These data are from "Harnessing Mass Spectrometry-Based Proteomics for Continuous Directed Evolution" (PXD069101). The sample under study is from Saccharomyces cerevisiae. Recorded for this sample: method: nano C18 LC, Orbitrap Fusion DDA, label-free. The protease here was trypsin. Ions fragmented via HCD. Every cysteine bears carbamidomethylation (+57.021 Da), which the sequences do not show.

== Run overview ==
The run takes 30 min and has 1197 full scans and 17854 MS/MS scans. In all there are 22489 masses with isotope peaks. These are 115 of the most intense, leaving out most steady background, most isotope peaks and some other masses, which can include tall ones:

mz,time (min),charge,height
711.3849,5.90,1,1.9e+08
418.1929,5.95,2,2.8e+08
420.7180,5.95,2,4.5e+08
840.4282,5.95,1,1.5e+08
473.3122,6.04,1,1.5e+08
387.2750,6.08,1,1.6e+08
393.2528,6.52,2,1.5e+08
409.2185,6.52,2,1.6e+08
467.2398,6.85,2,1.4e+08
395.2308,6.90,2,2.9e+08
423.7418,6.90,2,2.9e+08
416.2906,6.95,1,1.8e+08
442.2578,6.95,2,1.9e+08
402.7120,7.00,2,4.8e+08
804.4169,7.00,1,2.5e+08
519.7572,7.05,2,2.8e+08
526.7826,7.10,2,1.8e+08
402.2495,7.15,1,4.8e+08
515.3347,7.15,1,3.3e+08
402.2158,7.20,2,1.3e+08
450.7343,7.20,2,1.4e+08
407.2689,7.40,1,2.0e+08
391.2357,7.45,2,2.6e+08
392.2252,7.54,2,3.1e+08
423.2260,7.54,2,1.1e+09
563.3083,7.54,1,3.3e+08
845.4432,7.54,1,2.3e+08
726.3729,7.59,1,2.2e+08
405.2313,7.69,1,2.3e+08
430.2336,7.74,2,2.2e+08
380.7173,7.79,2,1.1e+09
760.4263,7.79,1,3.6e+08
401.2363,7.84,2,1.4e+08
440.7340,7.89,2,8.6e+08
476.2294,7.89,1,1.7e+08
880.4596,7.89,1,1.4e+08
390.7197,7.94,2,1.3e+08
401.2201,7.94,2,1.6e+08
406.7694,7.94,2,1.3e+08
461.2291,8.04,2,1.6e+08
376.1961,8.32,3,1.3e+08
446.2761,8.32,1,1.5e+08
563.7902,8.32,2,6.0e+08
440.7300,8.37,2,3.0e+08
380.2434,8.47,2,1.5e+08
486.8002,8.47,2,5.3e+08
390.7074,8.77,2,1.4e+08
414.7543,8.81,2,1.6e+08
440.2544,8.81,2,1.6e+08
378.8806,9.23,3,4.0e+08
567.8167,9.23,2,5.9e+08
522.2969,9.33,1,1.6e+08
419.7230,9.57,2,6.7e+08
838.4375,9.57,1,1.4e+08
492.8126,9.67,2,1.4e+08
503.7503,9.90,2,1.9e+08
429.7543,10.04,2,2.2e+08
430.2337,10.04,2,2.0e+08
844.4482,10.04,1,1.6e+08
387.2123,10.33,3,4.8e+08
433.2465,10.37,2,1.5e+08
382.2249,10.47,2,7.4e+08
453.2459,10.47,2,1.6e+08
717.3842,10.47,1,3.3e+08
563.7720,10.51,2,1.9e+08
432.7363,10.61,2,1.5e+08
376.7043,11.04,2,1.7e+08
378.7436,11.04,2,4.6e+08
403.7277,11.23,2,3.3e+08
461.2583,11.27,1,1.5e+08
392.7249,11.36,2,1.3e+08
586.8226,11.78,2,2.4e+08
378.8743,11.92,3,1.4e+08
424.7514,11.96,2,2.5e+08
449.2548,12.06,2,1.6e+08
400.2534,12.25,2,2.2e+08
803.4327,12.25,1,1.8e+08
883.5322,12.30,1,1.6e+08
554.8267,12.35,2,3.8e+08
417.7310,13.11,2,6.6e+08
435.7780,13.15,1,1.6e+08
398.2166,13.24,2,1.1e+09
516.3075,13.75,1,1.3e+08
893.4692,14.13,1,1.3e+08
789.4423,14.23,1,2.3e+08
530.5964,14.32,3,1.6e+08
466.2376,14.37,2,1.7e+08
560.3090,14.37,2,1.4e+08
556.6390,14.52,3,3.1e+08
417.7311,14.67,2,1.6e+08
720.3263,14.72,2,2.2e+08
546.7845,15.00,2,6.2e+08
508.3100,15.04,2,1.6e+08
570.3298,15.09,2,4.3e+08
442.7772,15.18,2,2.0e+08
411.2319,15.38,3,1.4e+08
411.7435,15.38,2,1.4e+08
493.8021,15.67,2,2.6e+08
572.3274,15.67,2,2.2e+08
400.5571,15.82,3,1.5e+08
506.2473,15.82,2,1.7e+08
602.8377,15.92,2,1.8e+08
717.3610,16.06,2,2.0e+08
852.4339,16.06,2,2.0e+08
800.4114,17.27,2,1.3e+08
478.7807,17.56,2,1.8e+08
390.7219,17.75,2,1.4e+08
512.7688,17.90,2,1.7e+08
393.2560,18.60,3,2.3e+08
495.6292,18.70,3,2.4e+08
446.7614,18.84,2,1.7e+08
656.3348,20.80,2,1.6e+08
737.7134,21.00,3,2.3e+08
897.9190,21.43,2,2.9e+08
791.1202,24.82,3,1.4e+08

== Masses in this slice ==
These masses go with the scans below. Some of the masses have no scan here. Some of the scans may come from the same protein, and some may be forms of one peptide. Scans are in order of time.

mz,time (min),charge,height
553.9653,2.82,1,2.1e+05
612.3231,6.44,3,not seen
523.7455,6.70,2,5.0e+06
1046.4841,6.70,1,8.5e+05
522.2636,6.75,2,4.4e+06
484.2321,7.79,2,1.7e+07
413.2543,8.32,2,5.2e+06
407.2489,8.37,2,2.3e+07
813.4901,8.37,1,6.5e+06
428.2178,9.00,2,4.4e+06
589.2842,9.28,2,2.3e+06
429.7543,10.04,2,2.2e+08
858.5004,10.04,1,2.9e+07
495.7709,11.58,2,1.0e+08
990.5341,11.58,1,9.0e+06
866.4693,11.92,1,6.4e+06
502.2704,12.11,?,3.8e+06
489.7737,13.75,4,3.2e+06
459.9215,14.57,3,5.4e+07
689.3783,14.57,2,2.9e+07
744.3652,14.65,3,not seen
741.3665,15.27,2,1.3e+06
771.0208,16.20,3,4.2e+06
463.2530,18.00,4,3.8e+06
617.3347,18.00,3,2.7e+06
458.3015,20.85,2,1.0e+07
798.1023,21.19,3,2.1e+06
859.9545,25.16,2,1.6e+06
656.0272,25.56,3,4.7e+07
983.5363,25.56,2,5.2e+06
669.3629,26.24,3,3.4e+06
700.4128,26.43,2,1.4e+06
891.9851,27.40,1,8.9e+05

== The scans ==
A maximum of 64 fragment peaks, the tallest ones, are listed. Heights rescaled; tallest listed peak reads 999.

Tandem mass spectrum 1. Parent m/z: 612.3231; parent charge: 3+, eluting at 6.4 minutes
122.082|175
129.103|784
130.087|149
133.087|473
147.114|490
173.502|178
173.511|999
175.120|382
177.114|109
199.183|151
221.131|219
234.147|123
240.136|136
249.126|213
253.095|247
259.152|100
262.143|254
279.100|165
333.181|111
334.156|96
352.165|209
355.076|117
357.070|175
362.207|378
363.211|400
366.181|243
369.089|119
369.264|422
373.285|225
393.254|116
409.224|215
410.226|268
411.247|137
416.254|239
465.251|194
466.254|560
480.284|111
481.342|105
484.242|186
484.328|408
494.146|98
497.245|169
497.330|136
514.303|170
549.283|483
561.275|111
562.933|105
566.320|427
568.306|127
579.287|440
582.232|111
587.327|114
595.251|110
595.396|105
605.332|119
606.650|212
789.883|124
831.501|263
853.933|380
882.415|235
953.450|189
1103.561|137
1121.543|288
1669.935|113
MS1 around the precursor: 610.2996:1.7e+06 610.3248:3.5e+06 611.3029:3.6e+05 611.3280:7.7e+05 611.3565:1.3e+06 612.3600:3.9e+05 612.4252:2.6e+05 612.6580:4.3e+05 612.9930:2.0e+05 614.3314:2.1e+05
Fragment assignments: 147.114 is y1+ +K; 234.147 is y2+ +S; 882.415 is y8+; 953.450 is y9+ +A; 1121.543 is y11+ +PA; 561.275 is y11++; 789.883 is y15++; 853.933 is y16++ +K; 129.103 is b2++ +KK; 130.087 is y1-NH3+; 606.650 is parent-NH3+++; 240.136 is internal PAA
Assignment: KKEEAKPAATETETSSK
Estimated probability: 90%

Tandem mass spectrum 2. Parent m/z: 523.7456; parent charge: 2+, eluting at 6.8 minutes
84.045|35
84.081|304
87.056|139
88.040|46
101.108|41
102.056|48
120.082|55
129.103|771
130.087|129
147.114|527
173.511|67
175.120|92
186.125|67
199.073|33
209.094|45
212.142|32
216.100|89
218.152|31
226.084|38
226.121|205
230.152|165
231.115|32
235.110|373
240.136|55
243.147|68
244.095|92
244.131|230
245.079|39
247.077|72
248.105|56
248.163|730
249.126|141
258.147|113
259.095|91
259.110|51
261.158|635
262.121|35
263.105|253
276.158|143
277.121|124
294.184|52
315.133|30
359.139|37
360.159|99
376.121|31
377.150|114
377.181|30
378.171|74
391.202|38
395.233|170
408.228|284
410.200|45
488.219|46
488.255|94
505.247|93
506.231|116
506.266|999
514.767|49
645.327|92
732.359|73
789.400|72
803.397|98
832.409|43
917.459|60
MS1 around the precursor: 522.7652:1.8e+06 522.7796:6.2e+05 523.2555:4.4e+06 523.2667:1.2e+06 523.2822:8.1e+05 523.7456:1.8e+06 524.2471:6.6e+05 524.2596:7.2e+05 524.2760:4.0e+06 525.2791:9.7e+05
Fragment assignments: 147.114 is y1+ +K; 218.152 is y2+ +A; 645.327 is y6+; 732.359 is y7+ +S; 803.397 is y8+ +A; 244.095 is b2+ +NE; 315.133 is b3+ +A; 129.103 is y1-H2O+; 130.087 is y1-NH3+; 226.084 is b2-H2O+; 87.056 is a1+; 216.100 is a2+; 84.045 is immonium E-H2O; 84.081 is immonium K-NH3; 88.040 is immonium D; 101.108 is immonium K; 102.056 is immonium E
Assignment: NEASPNTDAK
Estimated probability: 90%

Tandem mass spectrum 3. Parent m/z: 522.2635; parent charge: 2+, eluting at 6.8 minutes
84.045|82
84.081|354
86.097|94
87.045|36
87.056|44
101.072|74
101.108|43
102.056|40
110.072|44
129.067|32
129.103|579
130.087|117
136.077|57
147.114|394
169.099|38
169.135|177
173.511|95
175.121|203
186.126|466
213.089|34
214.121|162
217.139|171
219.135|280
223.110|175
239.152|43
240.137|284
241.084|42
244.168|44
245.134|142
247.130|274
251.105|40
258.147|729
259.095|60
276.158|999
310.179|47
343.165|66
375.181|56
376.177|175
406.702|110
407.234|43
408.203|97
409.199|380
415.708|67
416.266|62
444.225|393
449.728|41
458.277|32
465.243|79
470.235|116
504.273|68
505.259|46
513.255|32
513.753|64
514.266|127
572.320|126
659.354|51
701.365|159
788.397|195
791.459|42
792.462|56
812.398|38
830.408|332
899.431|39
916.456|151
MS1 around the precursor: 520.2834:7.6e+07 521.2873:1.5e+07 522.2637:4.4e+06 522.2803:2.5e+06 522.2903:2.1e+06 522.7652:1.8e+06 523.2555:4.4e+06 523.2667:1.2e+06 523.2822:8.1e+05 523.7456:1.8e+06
Fragment assignments: 175.121 is y1+ +R; 444.225 is y4+ +PGD; 572.320 is y5+ +K; 701.365 is y6+ +E; 830.408 is y7+ +E; 415.708 is y7++; 465.243 is y8++ +V; 214.121 is b2+ +NV; 343.165 is b3+ +E; 812.398 is y7-H2O+; 406.702 is y7-H2O++; 87.056 is a1+; 186.126 is a2+; 513.255 is parent-H2O++; 513.753 is parent-NH3++; 84.045 is immonium E-H2O; 84.081 is immonium K-NH3; 101.108 is immonium K; 102.056 is immonium E
Assignment: NVEEKPGDR
Estimated probability: 99%

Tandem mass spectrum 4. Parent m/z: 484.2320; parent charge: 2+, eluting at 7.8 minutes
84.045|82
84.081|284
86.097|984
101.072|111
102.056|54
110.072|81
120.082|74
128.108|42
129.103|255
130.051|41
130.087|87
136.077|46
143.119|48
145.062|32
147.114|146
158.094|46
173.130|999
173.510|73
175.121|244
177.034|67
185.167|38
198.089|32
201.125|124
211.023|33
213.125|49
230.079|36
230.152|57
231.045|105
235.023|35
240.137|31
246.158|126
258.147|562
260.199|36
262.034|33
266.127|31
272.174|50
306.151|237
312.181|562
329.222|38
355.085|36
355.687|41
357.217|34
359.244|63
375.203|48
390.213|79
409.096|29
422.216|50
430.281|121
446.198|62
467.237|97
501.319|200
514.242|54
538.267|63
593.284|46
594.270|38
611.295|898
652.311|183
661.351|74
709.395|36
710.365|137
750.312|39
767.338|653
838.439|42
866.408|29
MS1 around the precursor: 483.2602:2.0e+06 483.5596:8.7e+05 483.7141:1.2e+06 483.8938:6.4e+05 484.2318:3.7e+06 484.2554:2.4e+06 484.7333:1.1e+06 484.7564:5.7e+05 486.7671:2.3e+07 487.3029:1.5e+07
Fragment assignments: 175.121 is y1+ +R; 246.158 is y2+ +A; 375.203 is y3+ +E; 538.267 is y4+ +Y; 652.311 is y5+ +N; 767.338 is y6+ +D; 866.408 is y7+ +V; 201.125 is b2+ +TV; 158.094 is y1-NH3+; 750.312 is y6-NH3+; 173.130 is a2+; 84.045 is immonium E-H2O; 102.056 is immonium E; 136.077 is immonium Y
Assignment: TVDNYEAR
Estimated probability: 99%

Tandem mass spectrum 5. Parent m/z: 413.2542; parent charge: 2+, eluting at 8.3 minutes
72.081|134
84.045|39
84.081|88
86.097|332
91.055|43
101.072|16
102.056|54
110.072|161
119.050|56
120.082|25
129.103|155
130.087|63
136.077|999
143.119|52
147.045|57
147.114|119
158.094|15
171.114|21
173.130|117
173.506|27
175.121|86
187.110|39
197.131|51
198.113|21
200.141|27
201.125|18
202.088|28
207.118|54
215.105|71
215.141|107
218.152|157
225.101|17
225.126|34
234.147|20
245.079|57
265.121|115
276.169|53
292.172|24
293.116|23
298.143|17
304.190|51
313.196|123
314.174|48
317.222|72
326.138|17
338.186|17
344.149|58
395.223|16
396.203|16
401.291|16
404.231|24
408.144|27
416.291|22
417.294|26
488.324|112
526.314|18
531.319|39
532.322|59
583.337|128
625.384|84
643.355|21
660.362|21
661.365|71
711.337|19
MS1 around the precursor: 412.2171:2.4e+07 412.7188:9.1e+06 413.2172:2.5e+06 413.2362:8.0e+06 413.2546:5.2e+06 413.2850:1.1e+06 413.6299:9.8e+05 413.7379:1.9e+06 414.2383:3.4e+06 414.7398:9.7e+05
Fragment assignments: 175.121 is y1+ +R; 401.291 is y3+ +IL; 488.324 is y4+ +S; 625.384 is y5+ +H; 313.196 is y5++; 201.125 is b2+ +TV; 338.186 is b3+ +H; 158.094 is y1-NH3+; 304.190 is y5-H2O++; 173.130 is a2+; 72.081 is immonium V; 86.097 is immonium L/I; 110.072 is immonium H
Assignment: TVHSILR
Estimated probability: 95%
Apparently also in the isolation window: YEDVVAK (2+), giving 147.114 is y1+; 218.152 is y2+; 293.116 is b2+; 317.222 is y3+; 408.144 is b3+; 416.291 is y4+; 531.319 is y5+; 660.362 is y6+

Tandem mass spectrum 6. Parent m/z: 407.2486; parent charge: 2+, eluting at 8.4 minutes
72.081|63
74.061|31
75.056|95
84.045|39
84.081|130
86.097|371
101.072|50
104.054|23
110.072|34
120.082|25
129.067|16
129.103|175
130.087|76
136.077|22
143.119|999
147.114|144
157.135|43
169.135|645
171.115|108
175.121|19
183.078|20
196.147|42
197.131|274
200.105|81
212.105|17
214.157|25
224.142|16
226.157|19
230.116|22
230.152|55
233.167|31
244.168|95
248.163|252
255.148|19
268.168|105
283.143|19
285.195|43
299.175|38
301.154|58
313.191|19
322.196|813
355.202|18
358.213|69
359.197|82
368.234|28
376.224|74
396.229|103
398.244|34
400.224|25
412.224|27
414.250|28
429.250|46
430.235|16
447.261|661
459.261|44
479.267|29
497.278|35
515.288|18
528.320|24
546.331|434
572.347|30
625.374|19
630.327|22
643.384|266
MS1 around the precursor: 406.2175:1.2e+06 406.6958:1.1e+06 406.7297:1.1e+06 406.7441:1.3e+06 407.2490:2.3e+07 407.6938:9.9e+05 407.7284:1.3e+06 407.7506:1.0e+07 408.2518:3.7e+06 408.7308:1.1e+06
Fragment assignments: 147.114 is y1+ +K; 248.163 is y2+ +T; 376.224 is y3+ +Q; 447.261 is y4+ +A; 546.331 is y5+ +V; 643.384 is y6+ +P; 322.196 is y6++; 171.115 is b2+ +GI; 268.168 is b3+ +P; 129.103 is y1-H2O+; 130.087 is y1-NH3+; 230.152 is y2-H2O+; 358.213 is y3-H2O+; 359.197 is y3-NH3+; 429.250 is y4-H2O+; 430.235 is y4-NH3+; 528.320 is y5-H2O+; 625.374 is y6-H2O+; 313.191 is y6-H2O++; 143.119 is a2+; 398.244 is parent-H2O++; 169.135 is internal PV-CO; 197.131 is internal PV; 200.105 is internal AQ; 212.105 is internal QT-H2O; 230.116 is internal QT; 283.143 is internal AQT-H2O; 299.175 is internal VAQ; 301.154 is internal AQT; 396.229 is internal PVAQ; 400.224 is internal VAQT; 497.278 is internal PVAQT; 72.081 is immonium V; 74.061 is immonium T; 84.045 is immonium Q-NH3; 84.081 is immonium K-NH3; 86.097 is immonium L/I; 101.072 is immonium Q
Assignment: GIPVAQTK
Estimated probability: 99%

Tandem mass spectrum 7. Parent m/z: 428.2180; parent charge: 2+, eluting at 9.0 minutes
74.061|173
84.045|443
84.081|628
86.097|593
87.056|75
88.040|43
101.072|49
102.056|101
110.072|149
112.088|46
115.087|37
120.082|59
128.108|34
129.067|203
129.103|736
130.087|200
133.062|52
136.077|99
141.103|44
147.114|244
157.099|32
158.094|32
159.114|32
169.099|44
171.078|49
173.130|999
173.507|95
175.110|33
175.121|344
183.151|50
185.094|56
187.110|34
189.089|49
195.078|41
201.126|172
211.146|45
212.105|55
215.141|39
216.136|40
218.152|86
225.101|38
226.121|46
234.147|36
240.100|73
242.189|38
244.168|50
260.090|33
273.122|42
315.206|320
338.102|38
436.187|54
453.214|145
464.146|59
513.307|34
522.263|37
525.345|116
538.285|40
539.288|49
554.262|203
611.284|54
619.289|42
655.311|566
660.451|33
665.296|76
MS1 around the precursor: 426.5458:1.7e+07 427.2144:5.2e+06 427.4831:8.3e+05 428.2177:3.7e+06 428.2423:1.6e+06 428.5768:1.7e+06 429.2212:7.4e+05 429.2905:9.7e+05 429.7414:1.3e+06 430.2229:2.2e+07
Fragment assignments: 175.121 is y1+ +R; 453.214 is y3+ +YD; 554.262 is y4+ +T; 655.311 is y5+ +T; 201.126 is b2+ +SL; 158.094 is y1-NH3+; 273.122 is y2-NH3+; 436.187 is y3-NH3+; 173.130 is a2+; 74.061 is immonium T; 86.097 is immonium L/I; 88.040 is immonium D; 112.088 is immonium R-NH3; 136.077 is immonium Y
Assignment: SLTTYDR
Estimated probability: 95%

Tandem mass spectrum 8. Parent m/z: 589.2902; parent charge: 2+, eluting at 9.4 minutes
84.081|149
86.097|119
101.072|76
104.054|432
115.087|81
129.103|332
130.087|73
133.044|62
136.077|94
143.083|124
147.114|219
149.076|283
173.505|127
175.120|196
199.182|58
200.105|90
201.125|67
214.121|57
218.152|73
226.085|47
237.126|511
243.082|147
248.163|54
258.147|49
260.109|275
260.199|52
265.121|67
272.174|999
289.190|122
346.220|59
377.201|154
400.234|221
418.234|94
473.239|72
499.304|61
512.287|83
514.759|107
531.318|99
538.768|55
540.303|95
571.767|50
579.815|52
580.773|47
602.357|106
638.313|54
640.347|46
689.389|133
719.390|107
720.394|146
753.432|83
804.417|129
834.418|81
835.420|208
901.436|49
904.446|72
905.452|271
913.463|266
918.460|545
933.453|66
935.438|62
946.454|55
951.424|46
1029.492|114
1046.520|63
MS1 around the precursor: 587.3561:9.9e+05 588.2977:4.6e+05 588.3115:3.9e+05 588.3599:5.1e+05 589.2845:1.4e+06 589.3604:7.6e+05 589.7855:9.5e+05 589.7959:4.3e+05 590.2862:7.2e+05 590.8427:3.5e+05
Fragment assignments: 147.114 is y1+ +K; 512.287 is y4+ +HVE; 640.347 is y5+ +Q; 753.432 is y6+ +L; 913.463 is y7+ +C; 538.768 is y8++ +Y; 265.121 is b2+ +TY; 129.103 is y1-H2O+; 130.087 is y1-NH3+; 258.147 is y2-H2O+; 237.126 is a2+; 84.081 is immonium K-NH3; 86.097 is immonium L/I; 101.072 is immonium Q; 133.044 is immonium C(cam); 136.077 is immonium Y
Assignment: TYCLQHVEK
Estimated probability: 95%
Apparently also in the isolation window: MQNDSALEAAK (2+), giving 218.152 is y2+; 260.109 is b2+; 289.190 is y3+; 418.234 is y4+; 531.318 is y5+; 602.357 is y6+; 689.389 is y7+; 804.417 is y8+; 918.460 is y9+; 1046.520 is y10+

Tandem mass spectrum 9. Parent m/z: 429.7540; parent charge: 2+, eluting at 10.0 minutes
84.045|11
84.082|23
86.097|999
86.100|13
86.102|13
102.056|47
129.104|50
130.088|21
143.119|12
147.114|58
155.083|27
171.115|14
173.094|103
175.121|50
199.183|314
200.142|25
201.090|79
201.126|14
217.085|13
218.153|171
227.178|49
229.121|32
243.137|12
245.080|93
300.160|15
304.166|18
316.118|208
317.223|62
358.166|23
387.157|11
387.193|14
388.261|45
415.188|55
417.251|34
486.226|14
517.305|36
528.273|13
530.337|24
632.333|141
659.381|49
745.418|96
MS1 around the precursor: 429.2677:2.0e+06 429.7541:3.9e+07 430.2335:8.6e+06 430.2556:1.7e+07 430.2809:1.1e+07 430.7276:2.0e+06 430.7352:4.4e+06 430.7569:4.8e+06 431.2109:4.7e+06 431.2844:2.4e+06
Fragment assignments: 147.114 is y1+ +K; 218.153 is y2+ +A; 317.223 is y3+ +V; 388.261 is y4+ +A; 517.305 is y5+ +E; 632.333 is y6+ +D; 745.418 is y7+ +L; 227.178 is b2+ +IL; 129.104 is y1-H2O+; 130.088 is y1-NH3+; 200.142 is y2-H2O+; 201.126 is y2-NH3+; 199.183 is a2+; 143.119 is internal AV-CO; 171.115 is internal AV; 173.094 is internal EA-CO; 201.090 is internal EA; 217.085 is internal DE-CO; 229.121 is internal LD; 245.080 is internal DE; 300.160 is internal EAV; 316.118 is internal DEA; 358.166 is internal LDE; 415.188 is internal DEAV; 84.045 is immonium E-H2O; 84.082 is immonium K-NH3; 86.097 is immonium L/I; 102.056 is immonium E
Assignment: ILDEAVAK
Estimated probability: 99%

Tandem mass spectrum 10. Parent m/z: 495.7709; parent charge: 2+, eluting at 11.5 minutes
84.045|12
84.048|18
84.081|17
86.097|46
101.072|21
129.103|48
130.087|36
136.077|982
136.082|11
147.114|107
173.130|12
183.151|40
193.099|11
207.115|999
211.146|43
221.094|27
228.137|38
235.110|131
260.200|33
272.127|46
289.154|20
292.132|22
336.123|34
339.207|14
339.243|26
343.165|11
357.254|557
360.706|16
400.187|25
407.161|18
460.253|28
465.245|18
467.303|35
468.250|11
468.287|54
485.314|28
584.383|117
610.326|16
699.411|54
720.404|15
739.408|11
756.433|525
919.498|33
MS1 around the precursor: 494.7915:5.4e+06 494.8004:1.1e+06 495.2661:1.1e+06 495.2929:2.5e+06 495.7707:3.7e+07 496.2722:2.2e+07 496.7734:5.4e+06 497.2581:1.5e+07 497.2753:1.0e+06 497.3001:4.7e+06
Fragment assignments: 147.114 is y1+ +K; 260.200 is y2+ +L; 357.254 is y3+ +P; 485.314 is y4+ +Q; 584.383 is y5+ +V; 699.411 is y6+ +D; 756.433 is y7+ +G; 919.498 is y8+ +Y; 460.253 is y8++; 235.110 is b2+ +AY; 292.132 is b3+ +G; 407.161 is b4+ +D; 129.103 is y1-H2O+; 130.087 is y1-NH3+; 339.243 is y3-H2O+; 467.303 is y4-H2O+; 468.287 is y4-NH3+; 739.408 is y7-NH3+; 207.115 is a2+; 183.151 is internal PL-CO; 193.099 is internal YG-CO; 211.146 is internal PL; 221.094 is internal YG; 228.137 is internal VQ; 272.127 is internal GDV; 336.123 is internal YGD; 339.207 is internal QPL; 343.165 is internal DVQ; 400.187 is internal GDVQ; 84.045 is immonium Q-NH3; 84.081 is immonium K-NH3; 86.097 is immonium L/I; 101.072 is immonium Q; 136.077 is immonium Y
Assignment: AYGDVQPLK
Estimated probability: 99%

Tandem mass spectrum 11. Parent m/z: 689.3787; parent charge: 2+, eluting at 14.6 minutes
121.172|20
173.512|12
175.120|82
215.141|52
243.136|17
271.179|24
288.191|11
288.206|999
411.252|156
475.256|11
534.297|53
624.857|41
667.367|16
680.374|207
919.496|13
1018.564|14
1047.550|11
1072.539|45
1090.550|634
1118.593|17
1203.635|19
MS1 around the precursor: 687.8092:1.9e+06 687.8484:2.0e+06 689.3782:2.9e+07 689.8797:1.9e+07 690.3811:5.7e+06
Fragment assignments: 175.120 is y1+ +R; 288.206 is y2+ +L; 411.252 is y6++; 624.857 is y10++; 243.136 is b2+ +EI; 1090.550 is b9+; 1203.635 is b10+ +L; 271.179 is y2-NH3+; 919.496 is y7-NH3+; 1047.550 is y8-NH3+; 1118.593 is y9-NH3+; 1072.539 is b9-H2O+; 215.141 is a2+; 680.374 is parent-H2O++; 534.297 is internal DFK(+42.05)T
Assignment: EIAQDFK(+42.05)TDLR
Estimated probability: 85%

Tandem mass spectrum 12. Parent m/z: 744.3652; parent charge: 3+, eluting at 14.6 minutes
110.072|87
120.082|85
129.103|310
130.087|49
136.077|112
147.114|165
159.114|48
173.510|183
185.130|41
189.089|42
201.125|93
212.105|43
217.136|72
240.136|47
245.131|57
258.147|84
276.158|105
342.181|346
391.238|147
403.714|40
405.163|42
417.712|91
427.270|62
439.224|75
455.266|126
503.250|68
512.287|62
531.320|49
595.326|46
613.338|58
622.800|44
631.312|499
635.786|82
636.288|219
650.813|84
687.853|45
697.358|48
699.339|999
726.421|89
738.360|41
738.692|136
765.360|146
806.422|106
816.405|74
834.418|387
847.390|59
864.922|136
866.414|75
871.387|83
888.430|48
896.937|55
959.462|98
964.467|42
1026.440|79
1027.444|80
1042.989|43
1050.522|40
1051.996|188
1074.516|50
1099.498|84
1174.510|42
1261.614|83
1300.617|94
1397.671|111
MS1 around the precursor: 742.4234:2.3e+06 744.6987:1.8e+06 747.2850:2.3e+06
Fragment assignments: 147.114 is y1+ +K; 276.158 is y2+ +E; 439.224 is y3+ +Y; 847.390 is y7+; 1074.516 is y9+ +NL; 1300.617 is y11+ +PE; 650.813 is y11++; 1397.671 is y12+ +P; 699.339 is y12++; 864.922 is y15++ +PPH; 1051.996 is y19++; 503.250 is b5+; 697.358 is b7+ +PP; 834.418 is b8+ +H; 417.712 is b8++; 896.937 is b17++; 1042.989 is b19++ +YE; 129.103 is y1-H2O+; 130.087 is y1-NH3+; 258.147 is y2-H2O+; 816.405 is b8-H2O+; 888.430 is b17-NH3++; 806.422 is a8+; 738.360 is parent-H2O+++; 738.692 is parent-NH3+++; 189.089 is internal ST; 201.125 is internal LS; 110.072 is immonium H; 120.082 is immonium F; 136.077 is immonium Y
Assignment: KGESTPPHPPENLSSSFYEK
Estimated probability: 99%

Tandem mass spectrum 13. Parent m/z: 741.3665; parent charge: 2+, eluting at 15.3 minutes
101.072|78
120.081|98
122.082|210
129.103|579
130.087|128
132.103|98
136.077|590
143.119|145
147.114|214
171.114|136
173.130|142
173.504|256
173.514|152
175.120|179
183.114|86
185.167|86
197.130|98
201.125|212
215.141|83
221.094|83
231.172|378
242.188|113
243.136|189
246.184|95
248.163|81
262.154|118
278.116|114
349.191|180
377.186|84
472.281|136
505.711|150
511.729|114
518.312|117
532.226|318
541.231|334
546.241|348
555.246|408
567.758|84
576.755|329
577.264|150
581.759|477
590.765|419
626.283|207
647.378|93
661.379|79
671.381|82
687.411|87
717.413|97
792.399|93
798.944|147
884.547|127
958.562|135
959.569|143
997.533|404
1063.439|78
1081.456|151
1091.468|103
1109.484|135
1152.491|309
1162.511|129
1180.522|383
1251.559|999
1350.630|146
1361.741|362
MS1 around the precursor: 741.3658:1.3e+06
Fragment assignments: 132.103 is y1+ +I; 231.172 is y2+ +V; 197.130 is b2+ +VP; 792.399 is b7+; 511.729 is b9++ +DD; 1109.484 is b10+ +S; 555.246 is b10++; 1180.522 is b11+ +A; 590.765 is b11++; 1251.559 is b12+ +A; 626.283 is b12++; 1350.630 is b13+ +V; 1091.468 is b10-H2O+; 546.241 is b10-H2O++; 1162.511 is b11-H2O+; 581.759 is b11-H2O++
Assignment: VPTVEHEDDSAAVI
Estimated probability: 99%

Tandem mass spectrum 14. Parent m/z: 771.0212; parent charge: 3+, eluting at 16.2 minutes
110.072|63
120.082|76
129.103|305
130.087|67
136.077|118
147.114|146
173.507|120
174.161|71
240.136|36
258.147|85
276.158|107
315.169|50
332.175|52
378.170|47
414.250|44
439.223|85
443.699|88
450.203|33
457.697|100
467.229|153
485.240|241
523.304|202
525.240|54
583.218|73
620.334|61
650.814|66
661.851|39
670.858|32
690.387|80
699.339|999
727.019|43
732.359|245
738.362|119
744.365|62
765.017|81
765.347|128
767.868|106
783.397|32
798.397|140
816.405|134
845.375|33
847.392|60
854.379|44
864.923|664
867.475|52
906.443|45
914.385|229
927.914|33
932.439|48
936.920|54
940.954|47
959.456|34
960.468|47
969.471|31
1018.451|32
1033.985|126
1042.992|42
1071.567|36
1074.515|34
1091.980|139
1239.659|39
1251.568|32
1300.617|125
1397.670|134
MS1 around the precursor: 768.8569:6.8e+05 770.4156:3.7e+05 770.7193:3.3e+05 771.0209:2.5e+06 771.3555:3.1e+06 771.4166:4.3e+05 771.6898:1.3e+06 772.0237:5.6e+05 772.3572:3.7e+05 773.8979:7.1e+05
Compared with scan 12, the neutral mass is about 79.97 Da heavier. Shared peaks include scan 12's y3+, y7+, y9+, y11+, y11++, y12+, y12++ and y15++. Shifted by that mass, divided by the ion's charge: scan 12's b5+ to 583.218, b8+ to 914.385, b8++ to 457.697, b17++ to 936.920, y19++ to 1091.980.
Fragment assignments: 147.114 is y1+ +K; 276.158 is y2+ +E; 439.223 is y3+ +Y; 847.392 is y7+; 960.468 is y8+ +L; 1074.515 is y9+ +N; 1300.617 is y11+ +PE; 650.814 is y11++; 1397.670 is y12+ +P; 699.339 is y12++; 767.868 is y13++ +H; 864.923 is y15++ +PP; 1091.980 is y19++; 315.169 is b3+ +KGE; 583.218 is b5+ +ST(+79.97); 914.385 is b8+ +PPH; 457.697 is b8++; 936.920 is b17++; 1018.451 is b18++ +Y; 129.103 is y1-H2O+; 130.087 is y1-NH3+; 258.147 is y2-H2O+; 906.443 is y16-H3PO4++; 1042.992 is y19-H3PO4++; 485.240 is b5-H3PO4+; 854.379 is b16-H2O++; 927.914 is b17-H2O++; 969.471 is b18-H3PO4++; 1033.985 is b19-H3PO4++; 738.362 is parent-H3PO4+++; 765.017 is parent-H2O+++; 765.347 is parent-NH3+++; 332.175 is internal PPH; 110.072 is immonium H; 120.082 is immonium F; 136.077 is immonium Y
Assignment: KGEST(+79.97)PPHPPENLSSSFYEK
Estimated probability: 99%

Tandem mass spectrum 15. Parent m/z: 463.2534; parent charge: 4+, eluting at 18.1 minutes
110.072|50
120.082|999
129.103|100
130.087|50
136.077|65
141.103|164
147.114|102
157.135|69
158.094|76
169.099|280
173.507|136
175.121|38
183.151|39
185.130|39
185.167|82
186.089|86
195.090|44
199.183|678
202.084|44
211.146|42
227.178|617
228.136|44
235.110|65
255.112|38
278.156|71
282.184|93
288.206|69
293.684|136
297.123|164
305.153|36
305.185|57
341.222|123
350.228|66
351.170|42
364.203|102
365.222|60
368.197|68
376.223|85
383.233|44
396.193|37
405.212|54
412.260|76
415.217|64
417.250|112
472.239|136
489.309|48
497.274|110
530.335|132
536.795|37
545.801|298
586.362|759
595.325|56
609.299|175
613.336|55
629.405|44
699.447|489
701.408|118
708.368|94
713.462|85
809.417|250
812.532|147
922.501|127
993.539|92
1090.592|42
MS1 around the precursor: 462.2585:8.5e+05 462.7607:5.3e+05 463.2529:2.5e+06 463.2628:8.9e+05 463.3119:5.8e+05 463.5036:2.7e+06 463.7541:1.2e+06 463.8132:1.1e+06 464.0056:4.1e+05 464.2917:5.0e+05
Fragment assignments: 147.114 is y1+ +K; 278.156 is y2+ +M; 415.217 is y3+ +H; 472.239 is y4+ +G; 609.299 is y5+ +H; 305.153 is y5++; 708.368 is y6+ +V; 809.417 is y7+ +T; 405.212 is y7++; 922.501 is y8+ +I; 993.539 is y9+ +A; 497.274 is y9++; 1090.592 is y10+ +P; 545.801 is y10++; 364.203 is y10+++; 227.178 is b2+ +LL; 341.222 is b3+ +N; 412.260 is b4+ +A; 613.336 is b6+ +SN; 129.103 is y1-H2O+; 130.087 is y1-NH3+; 536.795 is y10-H2O++; 595.325 is b6-H2O+; 199.183 is a2+; 141.103 is internal PA-CO; 157.135 is internal AI-CO; 158.094 is internal NA-CO; 169.099 is internal PA; 185.130 is internal AI; 186.089 is internal NA; 195.090 is internal HG; 202.084 is internal SN; 228.136 is internal LN; 282.184 is internal PAI; 383.233 is internal PAIT; 110.072 is immonium H; 120.082 is immonium F
Assignment: LLNASNFPAITVHGHMK
Estimated probability: 99%

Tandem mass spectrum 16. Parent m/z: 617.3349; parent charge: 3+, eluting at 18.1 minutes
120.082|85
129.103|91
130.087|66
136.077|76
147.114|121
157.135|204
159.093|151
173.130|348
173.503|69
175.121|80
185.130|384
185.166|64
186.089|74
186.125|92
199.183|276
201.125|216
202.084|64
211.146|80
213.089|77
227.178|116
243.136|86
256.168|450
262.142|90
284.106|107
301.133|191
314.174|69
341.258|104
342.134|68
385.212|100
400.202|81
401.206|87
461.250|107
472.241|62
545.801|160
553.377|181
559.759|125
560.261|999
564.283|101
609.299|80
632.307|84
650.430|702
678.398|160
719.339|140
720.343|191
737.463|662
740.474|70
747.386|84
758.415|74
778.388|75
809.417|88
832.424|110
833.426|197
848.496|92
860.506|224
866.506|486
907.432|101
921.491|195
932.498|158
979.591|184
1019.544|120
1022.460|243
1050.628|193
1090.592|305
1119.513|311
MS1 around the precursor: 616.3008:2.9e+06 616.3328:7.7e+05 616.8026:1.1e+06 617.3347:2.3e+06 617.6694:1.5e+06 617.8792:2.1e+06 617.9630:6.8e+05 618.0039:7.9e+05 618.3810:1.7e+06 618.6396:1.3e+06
The same neutral mass as scan 15, at another charge and at about the same time. Recurring here: that scan's b2+, y1+, y4+, y5+, y7+, y10+ and y10++.
Fragment assignments: 147.114 is y1+ +K; 472.241 is y4+ +GHM; 609.299 is y5+ +H; 809.417 is y7+ +TV; 1090.592 is y10+ +PAI; 545.801 is y10++; 227.178 is b2+ +LL; 129.103 is y1-H2O+; 130.087 is y1-NH3+; 199.183 is a2+; 120.082 is immonium F
Assignment: LLNASNFPAITVHGHMK
Estimated probability: 90%

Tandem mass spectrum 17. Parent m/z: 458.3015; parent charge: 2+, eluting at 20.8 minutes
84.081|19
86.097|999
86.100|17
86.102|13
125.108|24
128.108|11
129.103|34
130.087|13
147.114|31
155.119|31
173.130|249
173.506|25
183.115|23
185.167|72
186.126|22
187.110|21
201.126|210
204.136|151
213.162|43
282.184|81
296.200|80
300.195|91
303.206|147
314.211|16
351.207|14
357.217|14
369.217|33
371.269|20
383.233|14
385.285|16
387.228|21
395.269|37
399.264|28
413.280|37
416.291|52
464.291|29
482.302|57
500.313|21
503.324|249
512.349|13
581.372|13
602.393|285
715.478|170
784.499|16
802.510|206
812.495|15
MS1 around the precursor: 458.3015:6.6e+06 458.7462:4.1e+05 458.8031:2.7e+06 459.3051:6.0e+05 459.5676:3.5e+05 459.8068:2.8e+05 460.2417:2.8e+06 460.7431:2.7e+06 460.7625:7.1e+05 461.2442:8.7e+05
Fragment assignments: 147.114 is y1+ +K; 204.136 is y2+ +G; 303.206 is y3+ +V; 416.291 is y4+ +L; 503.324 is y5+ +S; 602.393 is y6+ +V; 715.478 is y7+ +I; 802.510 is y8+ +S; 201.126 is b2+ +LS; 314.211 is b3+ +I; 413.280 is b4+ +V; 500.313 is b5+ +S; 129.103 is y1-H2O+; 130.087 is y1-NH3+; 186.126 is y2-H2O+; 187.110 is y2-NH3+; 399.264 is y4-NH3+; 784.499 is y8-H2O+; 183.115 is b2-H2O+; 296.200 is b3-H2O+; 395.269 is b4-H2O+; 482.302 is b5-H2O+; 173.130 is a2+; 385.285 is a4+; 185.167 is internal IV-CO; 213.162 is internal IV; 282.184 is internal SIV-H2O; 300.195 is internal SIV; 357.217 is internal SLVG; 387.228 is internal SIVS; 84.081 is immonium K-NH3; 86.097 is immonium L/I
Assignment: LSIVSLVGK
Estimated probability: 99%

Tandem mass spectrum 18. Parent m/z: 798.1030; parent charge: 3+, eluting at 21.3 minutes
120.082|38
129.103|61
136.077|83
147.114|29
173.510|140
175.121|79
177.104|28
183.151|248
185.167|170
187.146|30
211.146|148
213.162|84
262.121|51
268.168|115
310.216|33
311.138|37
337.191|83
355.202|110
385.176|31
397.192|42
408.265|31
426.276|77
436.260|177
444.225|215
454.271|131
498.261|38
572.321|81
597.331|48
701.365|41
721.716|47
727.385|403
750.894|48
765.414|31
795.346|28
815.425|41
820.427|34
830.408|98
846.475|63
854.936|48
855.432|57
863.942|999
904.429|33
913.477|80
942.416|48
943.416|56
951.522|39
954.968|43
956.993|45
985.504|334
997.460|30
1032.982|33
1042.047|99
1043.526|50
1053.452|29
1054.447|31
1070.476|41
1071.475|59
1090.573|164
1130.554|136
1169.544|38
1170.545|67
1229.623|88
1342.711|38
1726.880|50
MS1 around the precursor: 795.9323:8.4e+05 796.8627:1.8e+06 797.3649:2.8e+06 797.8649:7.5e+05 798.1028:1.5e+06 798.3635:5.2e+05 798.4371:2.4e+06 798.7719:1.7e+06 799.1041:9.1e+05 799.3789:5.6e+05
Against scan 3, this peptide measures about 1348.77 Da heavier. Shared peaks include scan 3's y1+, y4+, y5+, y6+ and y7+.
Fragment assignments: 175.121 is y1+ +R; 444.225 is y4+ +PGD; 572.321 is y5+ +K; 701.365 is y6+ +E; 830.408 is y7+ +E; 1043.526 is y9+ +NV; 1130.554 is y10+ +S; 1229.623 is y11+ +V; 1342.711 is y12+ +I; 750.894 is y14++ +GT; 1726.880 is y16+ +PE; 863.942 is y16++; 913.477 is y17++ +V; 956.993 is y18++ +S; 985.504 is y19++ +G; 1042.047 is y20++ +L; 1090.573 is y21++ +P; 727.385 is y21+++; 213.162 is b2+ +VL; 310.216 is b3+ +P; 854.936 is y16-H2O++; 855.432 is y16-NH3++; 185.167 is a2+; 183.151 is internal LP-CO; 211.146 is internal LP; 268.168 is internal PLG; 337.191 is internal EKP-H2O; 355.202 is internal EKP; 385.176 is internal PEGT; 454.271 is internal PLGSV; 498.261 is internal PEGTI; 597.331 is internal PEGTIV
Assignment: VLPLGSVPEGTIVSNVEEKPGDR
Estimated probability: 99%

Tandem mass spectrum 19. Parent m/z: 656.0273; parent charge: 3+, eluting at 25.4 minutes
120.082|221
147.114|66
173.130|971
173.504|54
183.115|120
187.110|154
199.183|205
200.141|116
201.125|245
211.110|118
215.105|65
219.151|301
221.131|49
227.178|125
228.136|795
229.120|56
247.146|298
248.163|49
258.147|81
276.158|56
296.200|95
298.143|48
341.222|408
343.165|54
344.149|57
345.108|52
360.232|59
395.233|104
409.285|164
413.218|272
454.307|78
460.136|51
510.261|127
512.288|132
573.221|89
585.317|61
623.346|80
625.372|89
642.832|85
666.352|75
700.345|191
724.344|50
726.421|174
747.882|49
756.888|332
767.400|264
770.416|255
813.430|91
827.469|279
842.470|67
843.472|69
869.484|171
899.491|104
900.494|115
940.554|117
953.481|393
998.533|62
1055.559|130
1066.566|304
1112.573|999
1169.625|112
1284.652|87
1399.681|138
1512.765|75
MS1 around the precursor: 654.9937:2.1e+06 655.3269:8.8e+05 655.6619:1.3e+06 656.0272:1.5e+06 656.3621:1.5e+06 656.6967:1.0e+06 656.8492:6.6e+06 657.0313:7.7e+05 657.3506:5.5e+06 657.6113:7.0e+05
Fragment assignments: 147.114 is y1+ +K; 276.158 is y2+ +E; 413.218 is y3+ +H; 512.288 is y4+ +V; 625.372 is y5+ +L; 726.421 is y6+ +T; 827.469 is y7+ +T; 940.554 is y8+ +L; 1169.625 is y11+ +GGD; 585.317 is y11++; 1284.652 is y12+ +D; 642.832 is y12++; 1399.681 is y13+ +D; 700.345 is y13++; 1512.765 is y14+ +L; 756.888 is y14++; 813.430 is y15++ +I; 228.136 is b2+ +LN; 341.222 is b3+ +L; 454.307 is b4+ +I; 258.147 is y2-H2O+; 747.882 is y14-H2O++; 211.110 is b2-NH3+; 200.141 is a2+; 199.183 is internal LI-CO; 201.125 is internal LD-CO; 227.178 is internal LI; 229.120 is internal LD; 343.165 is internal GGDL; 344.149 is internal LDD; 345.108 is internal DDGG
Assignment: LNLILDDGGDLTTLVHEK
Estimated probability: 99%

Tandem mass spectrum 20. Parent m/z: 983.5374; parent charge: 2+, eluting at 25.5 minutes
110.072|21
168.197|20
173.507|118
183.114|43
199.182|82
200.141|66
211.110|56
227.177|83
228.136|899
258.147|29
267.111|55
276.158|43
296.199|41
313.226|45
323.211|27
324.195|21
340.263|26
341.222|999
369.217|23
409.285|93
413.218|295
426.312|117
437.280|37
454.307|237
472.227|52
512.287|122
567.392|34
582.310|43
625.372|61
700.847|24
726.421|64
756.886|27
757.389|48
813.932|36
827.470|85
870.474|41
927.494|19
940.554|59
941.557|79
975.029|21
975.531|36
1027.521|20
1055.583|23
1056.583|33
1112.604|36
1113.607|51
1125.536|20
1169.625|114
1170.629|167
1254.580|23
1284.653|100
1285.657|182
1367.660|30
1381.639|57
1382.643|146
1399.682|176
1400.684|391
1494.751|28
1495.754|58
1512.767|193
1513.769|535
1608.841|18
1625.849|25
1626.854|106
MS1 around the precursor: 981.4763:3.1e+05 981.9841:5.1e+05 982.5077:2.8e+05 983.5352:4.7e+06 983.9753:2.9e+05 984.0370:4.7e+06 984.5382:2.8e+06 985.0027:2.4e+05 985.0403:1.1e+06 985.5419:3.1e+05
Same neutral mass as scan 19, in a different charge state and at about the same time. Shared peaks include scan 19's y6+, y7+, y8+, y11+, y12+, y13+, y14+ and y14++.
Fragment assignments: 276.158 is y2+ +EK; 413.218 is y3+ +H; 512.287 is y4+ +V; 625.372 is y5+ +L; 726.421 is y6+ +T; 827.470 is y7+ +T; 940.554 is y8+ +L; 1055.583 is y9+ +D; 1112.604 is y10+ +G; 1169.625 is y11+ +G; 1284.653 is y12+ +D; 1399.682 is y13+ +D; 1512.767 is y14+ +L; 756.886 is y14++; 1625.849 is y15+ +I; 228.136 is b2+ +LN; 341.222 is b3+ +L; 454.307 is b4+ +I; 567.392 is b5+ +L; 258.147 is y2-H2O+; 1382.643 is y13-NH3+; 1494.751 is y14-H2O+; 211.110 is b2-NH3+; 323.211 is b3-H2O+; 324.195 is b3-NH3+; 437.280 is b4-NH3+; 200.141 is a2+; 313.226 is a3+; 426.312 is a4+; 975.029 is parent-NH3++; 199.182 is internal LI-CO; 227.177 is internal LI; 267.111 is internal HE; 340.263 is internal LIL; 110.072 is immonium H; 757.389 is y14++ isotope; 975.531 is parent-NH3++ isotope
Assignment: LNLILDDGGDLTTLVHEK
Estimated probability: 99%

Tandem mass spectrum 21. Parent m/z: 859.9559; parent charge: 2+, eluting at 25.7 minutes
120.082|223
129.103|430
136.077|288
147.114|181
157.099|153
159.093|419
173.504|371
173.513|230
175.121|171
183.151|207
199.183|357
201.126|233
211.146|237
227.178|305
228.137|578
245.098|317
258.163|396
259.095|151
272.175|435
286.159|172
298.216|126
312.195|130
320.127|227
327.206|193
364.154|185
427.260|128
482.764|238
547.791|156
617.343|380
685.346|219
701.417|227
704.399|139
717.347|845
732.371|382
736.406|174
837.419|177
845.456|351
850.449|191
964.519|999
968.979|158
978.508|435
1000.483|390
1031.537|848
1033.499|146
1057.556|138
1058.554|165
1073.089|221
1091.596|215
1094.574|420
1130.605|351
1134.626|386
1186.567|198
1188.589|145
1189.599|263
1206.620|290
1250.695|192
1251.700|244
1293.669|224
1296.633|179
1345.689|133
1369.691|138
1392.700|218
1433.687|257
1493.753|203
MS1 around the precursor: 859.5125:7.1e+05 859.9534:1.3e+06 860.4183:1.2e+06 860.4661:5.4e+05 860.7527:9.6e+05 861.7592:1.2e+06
Fragment assignments: 736.406 is y6+; 978.508 is y9+ +GGQ; 1091.596 is y10+ +L; 1206.620 is y11+ +D; 1392.700 is y12+ +W; 228.137 is b2+ +LN; 327.206 is b3+ +V; 617.343 is y5-H2O+; 1189.599 is y11-NH3+; 136.077 is immonium Y; 159.093 is immonium W
Assignment: LNVWDLGGQTSIRPY
Estimated probability: 90%

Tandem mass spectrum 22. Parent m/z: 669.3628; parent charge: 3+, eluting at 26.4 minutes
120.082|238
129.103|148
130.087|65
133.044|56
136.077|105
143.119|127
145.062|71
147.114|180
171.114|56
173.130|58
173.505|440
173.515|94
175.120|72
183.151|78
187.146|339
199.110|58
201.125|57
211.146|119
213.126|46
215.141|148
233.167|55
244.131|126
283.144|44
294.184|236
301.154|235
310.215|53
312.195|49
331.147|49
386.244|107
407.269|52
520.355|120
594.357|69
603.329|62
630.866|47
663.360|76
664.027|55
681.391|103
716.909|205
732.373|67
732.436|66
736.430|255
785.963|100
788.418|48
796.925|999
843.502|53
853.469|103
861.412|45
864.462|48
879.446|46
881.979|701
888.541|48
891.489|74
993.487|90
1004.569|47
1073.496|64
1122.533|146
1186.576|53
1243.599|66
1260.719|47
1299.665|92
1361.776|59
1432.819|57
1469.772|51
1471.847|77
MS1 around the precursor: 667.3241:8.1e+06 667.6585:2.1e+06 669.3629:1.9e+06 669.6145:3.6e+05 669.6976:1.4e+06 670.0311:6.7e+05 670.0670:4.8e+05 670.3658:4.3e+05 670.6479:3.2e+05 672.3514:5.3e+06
Fragment assignments: 147.114 is y1+ +K; 294.184 is y2+ +F; 407.269 is y3+ +L; 520.355 is y4+ +L; 732.436 is y6+ +PD; 888.541 is y7+ +R; 1260.719 is y10+ +CVL; 630.866 is y10++; 1361.776 is y11+ +T; 681.391 is y11++; 1432.819 is y12+ +A; 716.909 is y12++; 796.925 is y13++ +C; 853.469 is y14++ +I; 881.979 is y15++ +G; 145.062 is b2+ +SG; 244.131 is b3+ +V; 301.154 is b4+ +G; 129.103 is y1-H2O+; 130.087 is y1-NH3+; 788.418 is y13-NH3++; 283.144 is b4-H2O+; 663.360 is parent-H2O+++; 143.119 is internal GI-CO; 171.114 is internal GI; 331.147 is internal GIC; 120.082 is immonium F; 133.044 is immonium C(cam)
Assignment: SGVGICATCVLRPDLLFK
Estimated probability: 99%

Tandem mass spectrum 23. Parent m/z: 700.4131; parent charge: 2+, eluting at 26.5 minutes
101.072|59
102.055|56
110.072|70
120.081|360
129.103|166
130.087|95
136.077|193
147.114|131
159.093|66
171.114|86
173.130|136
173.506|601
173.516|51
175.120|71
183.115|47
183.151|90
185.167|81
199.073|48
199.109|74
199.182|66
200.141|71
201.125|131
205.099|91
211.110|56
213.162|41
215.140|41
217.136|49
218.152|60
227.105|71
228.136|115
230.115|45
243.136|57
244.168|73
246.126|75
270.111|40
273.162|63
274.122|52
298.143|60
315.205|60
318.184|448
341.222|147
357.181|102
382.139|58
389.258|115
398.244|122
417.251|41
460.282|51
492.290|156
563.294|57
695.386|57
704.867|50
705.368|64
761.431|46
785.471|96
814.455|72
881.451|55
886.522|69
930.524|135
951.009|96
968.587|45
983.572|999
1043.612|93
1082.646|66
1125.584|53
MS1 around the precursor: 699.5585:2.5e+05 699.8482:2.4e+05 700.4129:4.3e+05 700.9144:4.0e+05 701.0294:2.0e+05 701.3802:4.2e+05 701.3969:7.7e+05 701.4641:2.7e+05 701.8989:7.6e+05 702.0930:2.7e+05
Fragment assignments: 175.120 is y1+ +R; 886.522 is y9+; 983.572 is y10+ +P; 492.290 is y10++; 1082.646 is y11+ +V; 205.099 is b2+ +FG; 318.184 is b3+ +L; 417.251 is b4+ +V; 785.471 is b8+; 389.258 is a4+; 341.222 is internal LLN; 398.244 is internal GLLN; 120.081 is immonium F
Assignment: FGLVPTGLLNGVGR
Estimated probability: 85%

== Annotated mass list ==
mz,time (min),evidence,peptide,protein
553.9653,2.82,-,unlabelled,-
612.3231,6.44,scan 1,KKEEAKPAATETETSSK,CAM1
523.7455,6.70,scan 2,NEASPNTDAK,PFK1
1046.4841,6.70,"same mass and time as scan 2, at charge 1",NEASPNTDAK,PFK1
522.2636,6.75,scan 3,NVEEKPGDR,RPL2B
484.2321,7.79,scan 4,TVDNYEAR,NHP2
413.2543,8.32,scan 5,TVHSILR,SUI2
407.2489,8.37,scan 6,GIPVAQTK,ARG1
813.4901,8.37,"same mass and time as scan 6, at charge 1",GIPVAQTK,ARG1
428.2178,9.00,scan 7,SLTTYDR,BCY1
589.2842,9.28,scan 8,TYCLQHVEK,SEC53
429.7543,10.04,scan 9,ILDEAVAK,SAH1
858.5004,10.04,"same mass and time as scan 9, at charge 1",ILDEAVAK,SAH1
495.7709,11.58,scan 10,AYGDVQPLK,SAH1
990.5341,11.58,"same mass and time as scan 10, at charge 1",AYGDVQPLK,SAH1
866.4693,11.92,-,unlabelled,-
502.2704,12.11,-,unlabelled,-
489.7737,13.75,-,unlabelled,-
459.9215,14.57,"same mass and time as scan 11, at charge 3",EIAQDFK(+42.05)TDLR,HHT1
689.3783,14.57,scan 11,EIAQDFK(+42.05)TDLR,HHT1
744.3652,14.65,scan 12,KGESTPPHPPENLSSSFYEK,HOM3
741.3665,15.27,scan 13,VPTVEHEDDSAAVI,PFK1
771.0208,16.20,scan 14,KGEST(+79.97)PPHPPENLSSSFYEK,HOM3
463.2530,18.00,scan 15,LLNASNFPAITVHGHMK,SUB2
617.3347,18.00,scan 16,LLNASNFPAITVHGHMK,SUB2
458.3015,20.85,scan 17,LSIVSLVGK,HOM3
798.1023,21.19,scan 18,VLPLGSVPEGTIVSNVEEKPGDR,RPL2B
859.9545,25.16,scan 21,LNVWDLGGQTSIRPY,ARL1
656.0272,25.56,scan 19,LNLILDDGGDLTTLVHEK,SAH1
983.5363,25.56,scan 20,LNLILDDGGDLTTLVHEK,SAH1
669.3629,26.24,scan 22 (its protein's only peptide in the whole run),SGVGICATCVLRPDLLFK,VMA3 (rests on one peptide)
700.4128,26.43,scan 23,FGLVPTGLLNGVGR,HOM3
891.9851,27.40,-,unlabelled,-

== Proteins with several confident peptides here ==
- Scans 2 and 13: 2 peptides of ATP-dependent 6-phosphofructokinase subunit alpha (PFK1, P16861). These scans cover residues 892-901 and 914-927 of its 987 residues.
- Scans 3 and 18: 2 peptides of Large ribosomal subunit protein uL2B (RPL2B, P0CX46). These scans cover residues 101-123 of its 254 residues.
- Scans 9, 10, 19 and 20: 3 peptides of Adenosylhomocysteinase (SAH1, P39954). These scans cover residues 39-47, 128-145 and 406-413 of its 449 residues.
- Scans 12, 14, 17 and 23: 3 peptides of Aspartokinase (HOM3, P10869). These scans cover residues 217-230, 329-348 and 437-445 of its 527 residues.